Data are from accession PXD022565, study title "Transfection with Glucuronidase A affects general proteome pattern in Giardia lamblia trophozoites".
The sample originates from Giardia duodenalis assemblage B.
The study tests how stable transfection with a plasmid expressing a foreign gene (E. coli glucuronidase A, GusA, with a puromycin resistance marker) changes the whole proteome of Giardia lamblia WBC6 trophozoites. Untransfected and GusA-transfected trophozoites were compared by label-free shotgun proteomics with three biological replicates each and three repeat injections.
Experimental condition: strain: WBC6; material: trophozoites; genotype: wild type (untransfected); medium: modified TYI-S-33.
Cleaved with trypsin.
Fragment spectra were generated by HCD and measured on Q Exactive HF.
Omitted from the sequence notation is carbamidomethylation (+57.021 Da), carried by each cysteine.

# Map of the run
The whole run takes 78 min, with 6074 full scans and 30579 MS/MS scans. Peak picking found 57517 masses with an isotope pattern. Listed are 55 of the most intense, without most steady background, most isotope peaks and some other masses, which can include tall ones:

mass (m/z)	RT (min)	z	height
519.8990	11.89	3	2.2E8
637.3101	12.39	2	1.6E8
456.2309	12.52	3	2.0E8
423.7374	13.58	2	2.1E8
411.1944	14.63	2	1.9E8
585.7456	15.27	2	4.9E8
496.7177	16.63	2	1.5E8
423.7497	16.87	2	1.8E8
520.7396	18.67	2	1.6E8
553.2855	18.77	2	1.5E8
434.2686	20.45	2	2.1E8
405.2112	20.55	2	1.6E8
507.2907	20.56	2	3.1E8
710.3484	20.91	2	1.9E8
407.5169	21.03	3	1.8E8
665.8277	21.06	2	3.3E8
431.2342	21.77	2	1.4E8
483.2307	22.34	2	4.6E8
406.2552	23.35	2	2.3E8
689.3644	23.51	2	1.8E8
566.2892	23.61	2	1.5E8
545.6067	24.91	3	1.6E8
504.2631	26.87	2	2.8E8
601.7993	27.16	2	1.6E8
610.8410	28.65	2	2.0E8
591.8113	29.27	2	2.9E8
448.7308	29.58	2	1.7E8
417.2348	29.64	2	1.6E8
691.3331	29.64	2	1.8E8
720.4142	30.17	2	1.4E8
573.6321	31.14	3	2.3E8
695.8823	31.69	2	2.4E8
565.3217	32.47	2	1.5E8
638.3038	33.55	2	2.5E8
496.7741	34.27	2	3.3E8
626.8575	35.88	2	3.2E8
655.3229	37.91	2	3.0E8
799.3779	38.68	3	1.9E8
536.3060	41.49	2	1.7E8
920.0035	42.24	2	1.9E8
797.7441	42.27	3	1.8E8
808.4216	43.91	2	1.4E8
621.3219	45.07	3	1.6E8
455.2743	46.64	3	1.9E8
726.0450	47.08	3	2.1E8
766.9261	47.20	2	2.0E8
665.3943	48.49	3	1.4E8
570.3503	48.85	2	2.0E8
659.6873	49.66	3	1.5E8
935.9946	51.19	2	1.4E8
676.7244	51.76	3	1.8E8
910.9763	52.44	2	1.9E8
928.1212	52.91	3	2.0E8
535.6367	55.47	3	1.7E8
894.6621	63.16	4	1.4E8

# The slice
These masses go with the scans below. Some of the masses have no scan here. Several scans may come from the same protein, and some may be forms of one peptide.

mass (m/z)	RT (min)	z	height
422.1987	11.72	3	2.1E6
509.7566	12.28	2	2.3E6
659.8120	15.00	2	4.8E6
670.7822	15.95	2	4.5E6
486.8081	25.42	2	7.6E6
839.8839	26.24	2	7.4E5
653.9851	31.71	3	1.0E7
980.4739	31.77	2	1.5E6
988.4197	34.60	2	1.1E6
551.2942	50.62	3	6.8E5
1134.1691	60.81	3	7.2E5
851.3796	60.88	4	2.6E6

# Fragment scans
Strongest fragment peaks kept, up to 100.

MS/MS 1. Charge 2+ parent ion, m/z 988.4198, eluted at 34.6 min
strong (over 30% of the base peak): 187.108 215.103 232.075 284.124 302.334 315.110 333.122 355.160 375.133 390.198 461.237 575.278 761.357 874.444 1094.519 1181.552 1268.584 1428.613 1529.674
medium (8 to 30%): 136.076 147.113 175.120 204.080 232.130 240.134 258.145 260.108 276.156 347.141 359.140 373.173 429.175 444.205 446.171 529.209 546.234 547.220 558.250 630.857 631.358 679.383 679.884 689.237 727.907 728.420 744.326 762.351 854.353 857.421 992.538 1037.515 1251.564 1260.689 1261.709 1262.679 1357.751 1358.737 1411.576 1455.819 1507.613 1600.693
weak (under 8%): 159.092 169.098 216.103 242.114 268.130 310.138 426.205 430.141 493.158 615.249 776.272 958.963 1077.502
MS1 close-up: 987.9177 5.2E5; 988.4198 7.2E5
Top hit: DVCATCSSGYLWNANEK isolated at M+1
Confidence: very strong
Runners-up: nothing close
Peak assignments: Imm-Y at 136.076, y1 at 147.113, Imm-W at 159.092, a2 at 187.108, internal-CA-28 at 204.080, b2 at 215.103, internal-CA at 232.075, y2-18 at 258.145, internal-VC at 260.108, y2 at 276.156, internal-CAT-18 at 315.110, internal-CAT at 333.122, a3 at 347.141, y3-17 at 373.173, b3 at 375.133, y3 at 390.198, internal-NANE at 429.175, y4-17 at 444.205, b4 at 446.171, y4 at 461.237, b5-18 at 529.209, b5 at 547.220, y5-17 at 558.250, y5 at 575.278, b6-18 at 689.237, y6-17 at 744.326, y6 at 761.357, b7-18 at 776.272, y7-17 at 857.421, y7 at 874.444, y8 at 1037.515, y9-17 at 1077.502, y9 at 1094.519, y10 at 1181.552, y11-17 at 1251.564, y11 at 1268.584, y12-17 at 1411.576, y12 at 1428.613, y13 at 1529.674, y14 at 1600.693

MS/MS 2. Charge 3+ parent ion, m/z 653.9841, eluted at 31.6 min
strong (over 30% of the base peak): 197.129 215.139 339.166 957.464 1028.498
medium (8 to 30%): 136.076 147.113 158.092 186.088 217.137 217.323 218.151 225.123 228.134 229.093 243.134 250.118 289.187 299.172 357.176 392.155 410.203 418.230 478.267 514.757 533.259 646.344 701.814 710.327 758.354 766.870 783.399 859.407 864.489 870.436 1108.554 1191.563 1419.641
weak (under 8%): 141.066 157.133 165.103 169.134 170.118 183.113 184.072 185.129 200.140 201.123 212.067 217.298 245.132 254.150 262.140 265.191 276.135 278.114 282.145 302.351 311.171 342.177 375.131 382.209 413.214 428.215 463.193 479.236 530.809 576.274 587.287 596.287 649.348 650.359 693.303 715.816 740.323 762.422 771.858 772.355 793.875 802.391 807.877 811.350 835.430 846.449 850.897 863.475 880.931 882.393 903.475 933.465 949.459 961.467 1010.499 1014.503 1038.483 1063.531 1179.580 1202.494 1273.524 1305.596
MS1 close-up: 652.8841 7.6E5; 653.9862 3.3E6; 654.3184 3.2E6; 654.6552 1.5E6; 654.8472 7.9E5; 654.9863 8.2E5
Top hit: EINALNNYASSHIDEAAK
Confidence: very strong
Runners-up: nothing close
Peak assignments: Imm-Y at 136.076, y1 at 147.113, internal-AL-28 at 157.133, internal-NA-28 at 158.092, internal-AL at 185.129, internal-NA at 186.088, y2-18 at 200.140, y2-17 at 201.123, a2 at 215.139, y2 at 218.151, b2-18 at 225.123, internal-IN at 228.134, internal-NN at 229.093, b2 at 243.134, internal-NY-28 at 250.118, internal-NY at 278.114, y3 at 289.187, internal-INA at 299.172, b3-18 at 339.166, internal-LNN at 342.177, b3 at 357.176, internal-NNY at 392.155, b4-18 at 410.203, internal-NALN at 413.214, y4 at 418.230, b4 at 428.215, internal-NNYA at 463.193, y9^2 at 479.236, y10^2 at 514.757, y5 at 533.259, y11-18^2 at 587.287, y11^2 at 596.287, y6 at 646.344, y13-17^2 at 701.814, y13^2 at 710.327, y14-17^2 at 758.354, y14^2 at 766.870, b14^2 at 771.858, b14^2 M+1 at 772.355, y7 at 783.399, y15-17^2 at 793.875, y15^2 at 802.391, y16-17^2 at 850.897, y16^2 at 859.407, y8 at 870.436, y9 at 957.464, y10-18 at 1010.499, y10 at 1028.498, y11 at 1191.563, y12 at 1305.596, y13 at 1419.641

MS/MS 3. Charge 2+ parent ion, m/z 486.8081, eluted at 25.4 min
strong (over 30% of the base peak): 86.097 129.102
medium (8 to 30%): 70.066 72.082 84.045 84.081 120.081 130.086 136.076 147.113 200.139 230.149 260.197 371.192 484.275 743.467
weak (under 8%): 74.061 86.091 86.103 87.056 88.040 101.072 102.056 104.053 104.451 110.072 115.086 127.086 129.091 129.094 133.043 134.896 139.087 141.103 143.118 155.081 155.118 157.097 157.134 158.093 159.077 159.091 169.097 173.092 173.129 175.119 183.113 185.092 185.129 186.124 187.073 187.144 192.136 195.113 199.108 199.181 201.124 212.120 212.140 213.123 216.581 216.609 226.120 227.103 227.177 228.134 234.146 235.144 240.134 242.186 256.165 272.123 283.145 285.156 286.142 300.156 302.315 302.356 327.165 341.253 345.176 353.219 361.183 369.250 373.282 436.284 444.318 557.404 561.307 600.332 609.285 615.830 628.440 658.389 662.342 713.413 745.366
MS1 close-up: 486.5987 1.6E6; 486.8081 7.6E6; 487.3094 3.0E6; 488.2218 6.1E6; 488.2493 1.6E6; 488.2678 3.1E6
Top hit: TKDALAIIK
Confidence: very strong
Runners-up: nothing close
Peak assignments: a1 at 74.061, Imm-K-17 at 84.081, Imm-L/I at 86.097, Imm-D at 88.040, y1-18 at 129.102, y1-17 at 130.086, y1 at 147.113, b2-18 at 212.140, b2-17 at 213.123, b2 at 230.149, y2-18 at 242.186, internal-ALA at 256.165, y2 at 260.197, internal-DAL at 300.156, b3-18 at 327.165, b3 at 345.176, internal-ALAI at 369.250, internal-DALA at 371.192, y3 at 373.282, y8^2 at 436.284, y4 at 444.318, y5 at 557.404, b6 at 600.332, y6 at 628.440, b7 at 713.413, y7 at 743.467

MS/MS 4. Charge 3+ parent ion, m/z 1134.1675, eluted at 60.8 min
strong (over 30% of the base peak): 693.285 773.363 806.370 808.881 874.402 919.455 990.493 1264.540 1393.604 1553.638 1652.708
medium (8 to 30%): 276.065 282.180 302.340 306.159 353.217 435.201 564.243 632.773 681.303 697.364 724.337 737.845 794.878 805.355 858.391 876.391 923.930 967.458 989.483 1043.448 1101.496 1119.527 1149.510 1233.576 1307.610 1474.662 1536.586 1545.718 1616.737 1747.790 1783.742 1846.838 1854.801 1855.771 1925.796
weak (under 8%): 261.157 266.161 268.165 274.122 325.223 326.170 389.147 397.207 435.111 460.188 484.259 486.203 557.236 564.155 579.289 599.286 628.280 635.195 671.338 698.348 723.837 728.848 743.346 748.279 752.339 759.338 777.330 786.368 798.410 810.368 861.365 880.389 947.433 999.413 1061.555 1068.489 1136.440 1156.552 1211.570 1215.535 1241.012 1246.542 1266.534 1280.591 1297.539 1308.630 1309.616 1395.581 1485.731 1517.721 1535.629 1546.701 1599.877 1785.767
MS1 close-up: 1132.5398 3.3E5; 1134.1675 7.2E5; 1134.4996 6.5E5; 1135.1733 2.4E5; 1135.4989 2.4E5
Top hit: KHGGDYFALCDPLAAMVCCNEAIIEEEMR isolated at M+1
Confidence: very strong
Runners-up: nothing close
Peak assignments: b2 at 266.161, internal-LC at 274.122, internal-CD at 276.065, internal-PLA at 282.180, y2 at 306.159, internal-DPL at 326.170, internal-PLAA at 353.217, internal-LCD at 389.147, internal-DPLA at 397.207, internal-CCN at 435.111, y3 at 435.201, internal-ALCD at 460.188, internal-PLAAM at 484.259, internal-LCDP at 486.203, internal-CCNE at 564.155, y4 at 564.243, b11^2 at 632.773, b12^2 at 681.303, y5 at 693.285, b13-18^2 at 728.848, b13^2 at 737.845, b14^2 at 773.363, y12^2 at 777.330, b7 at 805.355, y6 at 806.370, b15^2 at 808.881, b8-18 at 858.391, b16^2 at 874.402, b8 at 876.391, y7 at 919.455, b17^2 at 923.930, b9 at 989.483, y8 at 990.493, y18^2 at 1068.489, y9 at 1119.527, b10 at 1149.510, y10 at 1233.576, b22^2 at 1241.012, b11-18 at 1246.542, b11 at 1264.540, y11 at 1393.604, b13 at 1474.662, a14 at 1517.721, y12-18 at 1535.629, y12-17 at 1536.586, b14 at 1545.718, y12 at 1553.638, b15 at 1616.737, y13 at 1652.708, b16 at 1747.790, y14 at 1783.742, b17 at 1846.838, y15 at 1854.801, y16 at 1925.796

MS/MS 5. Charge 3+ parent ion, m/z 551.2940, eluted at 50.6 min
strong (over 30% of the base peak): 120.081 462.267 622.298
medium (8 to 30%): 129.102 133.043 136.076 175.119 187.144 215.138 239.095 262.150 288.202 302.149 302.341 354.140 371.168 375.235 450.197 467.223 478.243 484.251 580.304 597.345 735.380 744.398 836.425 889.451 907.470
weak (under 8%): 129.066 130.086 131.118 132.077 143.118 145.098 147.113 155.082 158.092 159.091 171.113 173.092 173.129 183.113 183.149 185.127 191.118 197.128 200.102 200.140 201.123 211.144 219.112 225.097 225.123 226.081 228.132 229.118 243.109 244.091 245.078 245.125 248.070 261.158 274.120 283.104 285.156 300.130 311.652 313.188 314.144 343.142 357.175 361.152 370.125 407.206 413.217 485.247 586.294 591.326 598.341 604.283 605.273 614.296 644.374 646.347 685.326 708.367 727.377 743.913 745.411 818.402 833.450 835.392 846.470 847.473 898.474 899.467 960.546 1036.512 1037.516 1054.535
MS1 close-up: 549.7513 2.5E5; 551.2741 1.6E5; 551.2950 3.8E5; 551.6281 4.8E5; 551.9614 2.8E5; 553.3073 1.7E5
Top hit: IGNQALFATICSLSR isolated at M+1
Confidence: very strong
Runners-up: nothing close
Peak assignments: Imm-F at 120.081, Imm-C(cam) at 133.043, a2 at 143.118, internal-AT-28 at 145.098, internal-AT-18 at 155.082, y1-17 at 158.092, b2 at 171.113, internal-AT at 173.092, internal-SL-28 at 173.129, y1 at 175.119, internal-SL-18 at 183.113, internal-AL at 185.127, internal-TI-28 at 187.144, internal-FA-28 at 191.118, internal-TI-18 at 197.128, internal-QA at 200.102, internal-SL at 201.123, internal-TI at 215.138, internal-FA at 219.112, internal-NQ at 243.109, y2-17 at 245.125, internal-CS at 248.070, internal-LF at 261.158, y2 at 262.150, internal-IC at 274.120, b3 at 285.156, internal-GNQ at 300.130, y5^2 at 311.652, internal-QAL at 313.188, internal-NQA at 314.144, internal-ICS-18 at 343.142, internal-ICS at 361.152, internal-GNQA at 371.168, y3 at 375.235, b4 at 413.217, y4 at 462.267, b5-17 at 467.223, b5 at 484.251, b6-17 at 580.304, y5-18 at 604.283, y5-17 at 605.273, y5 at 622.298, b7-17 at 727.377, y6 at 735.380, b7 at 744.398, y7 at 836.425, y8-18 at 889.451, b9-18 at 898.474, b9-17 at 899.467, y8 at 907.470, y9-17 at 1037.516, y9 at 1054.535

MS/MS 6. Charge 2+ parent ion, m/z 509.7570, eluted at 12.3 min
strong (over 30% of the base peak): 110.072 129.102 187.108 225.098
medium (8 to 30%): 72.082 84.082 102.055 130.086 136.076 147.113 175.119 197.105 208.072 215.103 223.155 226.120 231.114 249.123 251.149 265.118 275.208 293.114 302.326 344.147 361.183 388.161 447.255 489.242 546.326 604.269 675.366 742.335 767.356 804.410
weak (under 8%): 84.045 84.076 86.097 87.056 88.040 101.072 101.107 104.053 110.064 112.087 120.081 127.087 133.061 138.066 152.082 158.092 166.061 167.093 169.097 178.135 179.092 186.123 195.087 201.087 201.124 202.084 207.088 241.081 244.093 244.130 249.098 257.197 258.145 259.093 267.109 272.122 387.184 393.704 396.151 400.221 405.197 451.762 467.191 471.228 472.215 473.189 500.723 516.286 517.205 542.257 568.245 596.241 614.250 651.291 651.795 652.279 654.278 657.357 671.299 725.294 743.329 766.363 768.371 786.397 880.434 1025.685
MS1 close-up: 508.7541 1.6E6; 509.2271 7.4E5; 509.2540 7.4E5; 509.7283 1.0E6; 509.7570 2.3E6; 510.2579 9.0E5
Top hit: DVEEVGDKK
Confidence: very strong
Runners-up: nothing close
Peak assignments: Imm-V at 72.082, Imm-E-18 at 84.045, Imm-K-17 at 84.082, a1 at 88.040, Imm-K at 101.107, Imm-E at 102.055, y1-18 at 129.102, y1-17 at 130.086, y1 at 147.113, a2 at 187.108, b2 at 215.103, y2-18 at 257.197, internal-VGD at 272.122, y2 at 275.208, b3 at 344.147, y7-18^2 at 393.704, internal-VGDK at 400.221, y4 at 447.255, b4 at 473.189, y5 at 546.326, y6-18 at 657.357, y6 at 675.366, y7-18 at 786.397, y7 at 804.410
Likely co-fragmented peptide: SHYEYNKDQADR [z=3] - y1 at 175.119, b2 at 225.098, y3 at 361.183, b3 at 388.161, y4 at 489.242, b4 at 517.205, y5 at 604.269

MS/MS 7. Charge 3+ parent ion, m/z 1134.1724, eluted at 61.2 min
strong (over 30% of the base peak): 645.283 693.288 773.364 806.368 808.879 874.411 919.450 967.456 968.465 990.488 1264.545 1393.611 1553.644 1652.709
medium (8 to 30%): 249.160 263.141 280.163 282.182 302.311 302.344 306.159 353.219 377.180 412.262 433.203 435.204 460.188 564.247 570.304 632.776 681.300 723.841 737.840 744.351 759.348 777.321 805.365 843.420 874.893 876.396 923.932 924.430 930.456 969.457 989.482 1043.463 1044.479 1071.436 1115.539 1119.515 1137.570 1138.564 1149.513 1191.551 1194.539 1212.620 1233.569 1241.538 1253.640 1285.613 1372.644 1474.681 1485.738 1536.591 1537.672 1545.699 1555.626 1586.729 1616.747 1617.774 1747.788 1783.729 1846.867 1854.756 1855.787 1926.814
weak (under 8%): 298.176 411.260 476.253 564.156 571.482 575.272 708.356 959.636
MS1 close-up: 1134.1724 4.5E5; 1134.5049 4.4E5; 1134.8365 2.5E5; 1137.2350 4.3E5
Top hit: KHGGDYFALCDPLAAMVCCNEAIIEEEMR isolated at M+1
Confidence: very strong
Runners-up: nothing close
Peak assignments: internal-PLA at 282.182, y2 at 306.159, internal-PLAA at 353.219, y3 at 435.204, internal-ALCD at 460.188, internal-CCNE at 564.156, y4 at 564.247, b10^2 at 575.272, b11^2 at 632.776, b12^2 at 681.300, y5 at 693.288, b13^2 at 737.840, b14^2 at 773.364, y12^2 at 777.321, b7 at 805.365, y6 at 806.368, b15^2 at 808.879, b16^2 at 874.411, b8 at 876.396, y7 at 919.450, b17^2 at 923.932, b17^2 M+1 at 924.430, b9 at 989.482, y8 at 990.488, y9 at 1119.515, b10 at 1149.513, y10 at 1233.569, b11 at 1264.545, y11 at 1393.611, b13 at 1474.681, y12-17 at 1536.591, b14 at 1545.699, y12 at 1553.644, b15 at 1616.747, y13 at 1652.709, b16 at 1747.788, y14 at 1783.729, b17 at 1846.867, y15 at 1854.756

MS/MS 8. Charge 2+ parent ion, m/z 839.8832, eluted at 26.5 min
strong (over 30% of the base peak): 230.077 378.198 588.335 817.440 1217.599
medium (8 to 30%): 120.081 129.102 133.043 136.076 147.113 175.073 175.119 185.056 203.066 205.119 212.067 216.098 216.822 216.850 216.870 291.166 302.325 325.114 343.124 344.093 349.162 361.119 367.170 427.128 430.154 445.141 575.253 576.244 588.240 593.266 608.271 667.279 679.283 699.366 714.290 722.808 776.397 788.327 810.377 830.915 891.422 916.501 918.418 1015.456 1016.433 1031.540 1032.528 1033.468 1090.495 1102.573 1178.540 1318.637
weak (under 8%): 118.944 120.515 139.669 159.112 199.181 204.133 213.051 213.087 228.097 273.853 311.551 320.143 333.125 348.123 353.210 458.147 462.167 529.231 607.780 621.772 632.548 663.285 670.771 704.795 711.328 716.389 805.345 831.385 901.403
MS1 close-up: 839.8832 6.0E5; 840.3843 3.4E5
Top hit: DNMTDADVTQPISSGK
Confidence: very strong
Runners-up: nothing close
Peak assignments: y1-18 at 129.102, y1 at 147.113, internal-SS at 175.073, y2 at 204.133, b2-18 at 212.067, b2-17 at 213.051, b2 at 230.077, y3 at 291.166, a3 at 333.125, b3-17 at 344.093, internal-MTD at 348.123, b3 at 361.119, y4 at 378.198, b4-17 at 445.141, b4 at 462.167, y6 at 588.335, y7-17 at 699.366, y7 at 716.389, y8 at 817.440, precursor-17^2 at 831.385, y9 at 916.501, y10 at 1031.540, y11 at 1102.573, y12 at 1217.599, y13 at 1318.637

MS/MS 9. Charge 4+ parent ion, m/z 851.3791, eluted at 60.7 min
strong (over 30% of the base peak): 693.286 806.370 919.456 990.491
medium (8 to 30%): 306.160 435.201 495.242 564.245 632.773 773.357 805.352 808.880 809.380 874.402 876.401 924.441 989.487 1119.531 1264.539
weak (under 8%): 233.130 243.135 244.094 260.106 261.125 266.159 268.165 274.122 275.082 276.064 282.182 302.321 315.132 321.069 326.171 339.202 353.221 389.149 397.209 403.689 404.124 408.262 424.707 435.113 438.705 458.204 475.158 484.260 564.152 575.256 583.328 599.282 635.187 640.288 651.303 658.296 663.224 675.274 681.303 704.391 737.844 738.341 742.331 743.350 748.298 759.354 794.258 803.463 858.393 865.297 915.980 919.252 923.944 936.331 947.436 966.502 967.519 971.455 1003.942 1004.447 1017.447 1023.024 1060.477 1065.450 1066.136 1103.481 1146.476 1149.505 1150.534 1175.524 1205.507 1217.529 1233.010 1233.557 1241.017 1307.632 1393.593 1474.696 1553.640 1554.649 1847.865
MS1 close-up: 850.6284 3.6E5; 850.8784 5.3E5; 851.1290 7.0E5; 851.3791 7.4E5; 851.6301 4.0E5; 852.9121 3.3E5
Top hit: KHGGDYFALCDPLAAMVCCNEAIIEEEMR isolated at M+3
Confidence: very strong
Runners-up: nothing close
Peak assignments: internal-IE at 243.135, internal-NE at 244.094, internal-VC at 260.106, b2 at 266.159, internal-LC at 274.122, internal-CN at 275.082, internal-CD at 276.064, internal-PLA at 282.182, y2 at 306.160, internal-NEA at 315.132, internal-CC at 321.069, internal-DPL at 326.171, internal-LCD at 389.149, internal-DPLA at 397.209, y6^2 at 403.689, internal-CNE at 404.124, internal-CCN at 435.113, y3 at 435.201, b8^2 at 438.705, internal-CNEA at 475.158, internal-PLAAM at 484.260, b9^2 at 495.242, internal-CCNE at 564.152, y4 at 564.245, b10^2 at 575.256, internal-PLAAMV at 583.328, b11^2 at 632.773, b6-18 at 640.288, b6 at 658.296, y5-18 at 675.274, b12^2 at 681.303, y5 at 693.286, b13^2 at 737.844, b13^2 M+1 at 738.341, b14^2 at 773.357, b7 at 805.352, y6 at 806.370, b15^2 at 808.880, b15^2 M+1 at 809.380, b8-18 at 858.393, b16^2 at 874.402, b8 at 876.401, y7 at 919.456, b17^2 at 923.944, b17^2 M+1 at 924.441, b9-18 at 971.455, b9 at 989.487, y8 at 990.491, b18^2 at 1003.942, b18^2 M+1 at 1004.447, y9 at 1119.531, b10 at 1149.505, b21^2 at 1205.507, y10 at 1233.557, b22^2 at 1241.017, b11 at 1264.539, y11 at 1393.593, b13 at 1474.696, y12 at 1553.640, y12 M+1 at 1554.649

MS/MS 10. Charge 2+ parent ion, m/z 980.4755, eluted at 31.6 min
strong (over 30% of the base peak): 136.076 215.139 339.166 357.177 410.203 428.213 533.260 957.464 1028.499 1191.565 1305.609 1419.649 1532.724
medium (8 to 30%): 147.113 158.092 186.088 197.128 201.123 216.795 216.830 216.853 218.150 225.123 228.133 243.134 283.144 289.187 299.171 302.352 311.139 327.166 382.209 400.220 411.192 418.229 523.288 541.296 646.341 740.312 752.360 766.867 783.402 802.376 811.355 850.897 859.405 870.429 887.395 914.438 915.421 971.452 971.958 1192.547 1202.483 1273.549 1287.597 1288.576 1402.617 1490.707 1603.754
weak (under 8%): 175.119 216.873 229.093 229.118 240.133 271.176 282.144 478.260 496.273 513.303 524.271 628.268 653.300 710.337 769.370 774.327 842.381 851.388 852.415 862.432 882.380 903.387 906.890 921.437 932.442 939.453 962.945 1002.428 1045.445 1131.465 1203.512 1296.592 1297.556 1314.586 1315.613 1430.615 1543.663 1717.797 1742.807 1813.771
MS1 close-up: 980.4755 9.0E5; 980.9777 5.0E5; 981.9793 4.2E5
Same neutral mass as scan 2, in a different charge state and at about the same time. Recurring here: that scan's y10, y11, y12, y13, y13^2, y14^2, y15^2 and y16^2.
Top hit: EINALNNYASSHIDEAAK
Confidence: very strong
Runners-up: nothing close
Peak assignments: Imm-Y at 136.076, y1 at 147.113, internal-NA-28 at 158.092, internal-NA at 186.088, y2-17 at 201.123, a2 at 215.139, y2 at 218.150, b2-18 at 225.123, internal-IN at 228.133, internal-NN at 229.093, internal-ID at 229.118, b2 at 243.134, y3-18 at 271.176, y3 at 289.187, internal-INA at 299.171, b3-18 at 339.166, b3 at 357.177, y4-18 at 400.220, b4-18 at 410.203, b4-17 at 411.192, y4 at 418.229, b4 at 428.213, a5 at 513.303, b5-18 at 523.288, b5-17 at 524.271, y5 at 533.260, b5 at 541.296, y6 at 646.341, y12^2 at 653.300, y13^2 at 710.337, b7-17 at 752.360, y14^2 at 766.867, b7 at 769.370, y7 at 783.402, y15^2 at 802.376, y16-17^2 at 850.897, y8-18 at 852.415, y16^2 at 859.405, y8 at 870.429, b8-18 at 914.438, b8-17 at 915.421, b8 at 932.442, y9-18 at 939.453, y9 at 957.464, precursor-18^2 at 971.452, precursor-17^2 at 971.958, y10 at 1028.499, y11 at 1191.565, y12-18 at 1287.597, y12-17 at 1288.576, b12-18 at 1296.592, b12-17 at 1297.556, y12 at 1305.609, b12 at 1314.586, y13-17 at 1402.617, y13 at 1419.649, y14 at 1532.724, y15 at 1603.754, y16 at 1717.797, b16 at 1742.807

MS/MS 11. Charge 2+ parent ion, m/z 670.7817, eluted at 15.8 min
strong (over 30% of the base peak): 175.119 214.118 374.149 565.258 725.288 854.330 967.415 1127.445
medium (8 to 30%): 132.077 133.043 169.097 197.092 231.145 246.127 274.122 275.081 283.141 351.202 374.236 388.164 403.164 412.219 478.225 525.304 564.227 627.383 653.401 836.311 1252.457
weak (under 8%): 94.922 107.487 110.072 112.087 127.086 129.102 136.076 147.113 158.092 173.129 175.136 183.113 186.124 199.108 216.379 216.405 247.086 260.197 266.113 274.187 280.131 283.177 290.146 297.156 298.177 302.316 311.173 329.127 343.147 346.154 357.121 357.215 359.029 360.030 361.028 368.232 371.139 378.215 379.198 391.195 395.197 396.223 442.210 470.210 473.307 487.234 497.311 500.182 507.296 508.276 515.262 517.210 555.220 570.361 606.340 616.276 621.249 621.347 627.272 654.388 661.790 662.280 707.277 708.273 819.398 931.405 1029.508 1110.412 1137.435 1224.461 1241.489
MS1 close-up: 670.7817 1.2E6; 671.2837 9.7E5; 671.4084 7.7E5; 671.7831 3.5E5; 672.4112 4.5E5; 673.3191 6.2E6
Top hit: VNCLECSSTDR
Confidence: very strong
Runners-up: nothing close
Peak assignments: Imm-R-17 at 112.087, Imm-C(cam) at 133.043, y1-17 at 158.092, y1 at 175.119, a2 at 186.124, b2-17 at 197.092, b2 at 214.118, internal-CL-28 at 246.127, internal-NC-28 at 247.086, internal-CL at 274.122, internal-NC at 275.081, y2 at 290.146, a3 at 346.154, b3-17 at 357.121, b3 at 374.149, internal-NCL at 388.164, y3 at 391.195, internal-CLE at 403.164, b4-17 at 470.210, y4 at 478.225, b4 at 487.234, internal-NCLE at 517.210, y9-18^2 at 555.220, y9^2 at 564.227, y5 at 565.258, b5 at 616.276, y10^2 at 621.249, y6-18 at 707.277, y6 at 725.288, y7 at 854.330, y8 at 967.415, y9-17 at 1110.412, y9 at 1127.445, y10-17 at 1224.461, y10 at 1241.489

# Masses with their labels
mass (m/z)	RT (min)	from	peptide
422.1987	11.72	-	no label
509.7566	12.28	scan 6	DVEEVGDKK
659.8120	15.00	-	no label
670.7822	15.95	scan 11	VNCLECSSTDR
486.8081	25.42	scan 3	TKDALAIIK
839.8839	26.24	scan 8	DNMTDADVTQPISSGK
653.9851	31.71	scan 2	EINALNNYASSHIDEAAK
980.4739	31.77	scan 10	EINALNNYASSHIDEAAK
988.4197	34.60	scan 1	DVCATCSSGYLWNANEK isolated at M+1
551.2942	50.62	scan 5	IGNQALFATICSLSR isolated at M+1
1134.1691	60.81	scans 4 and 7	KHGGDYFALCDPLAAMVCCNEAIIEEEMR isolated at M+1
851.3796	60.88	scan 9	KHGGDYFALCDPLAAMVCCNEAIIEEEMR isolated at M+3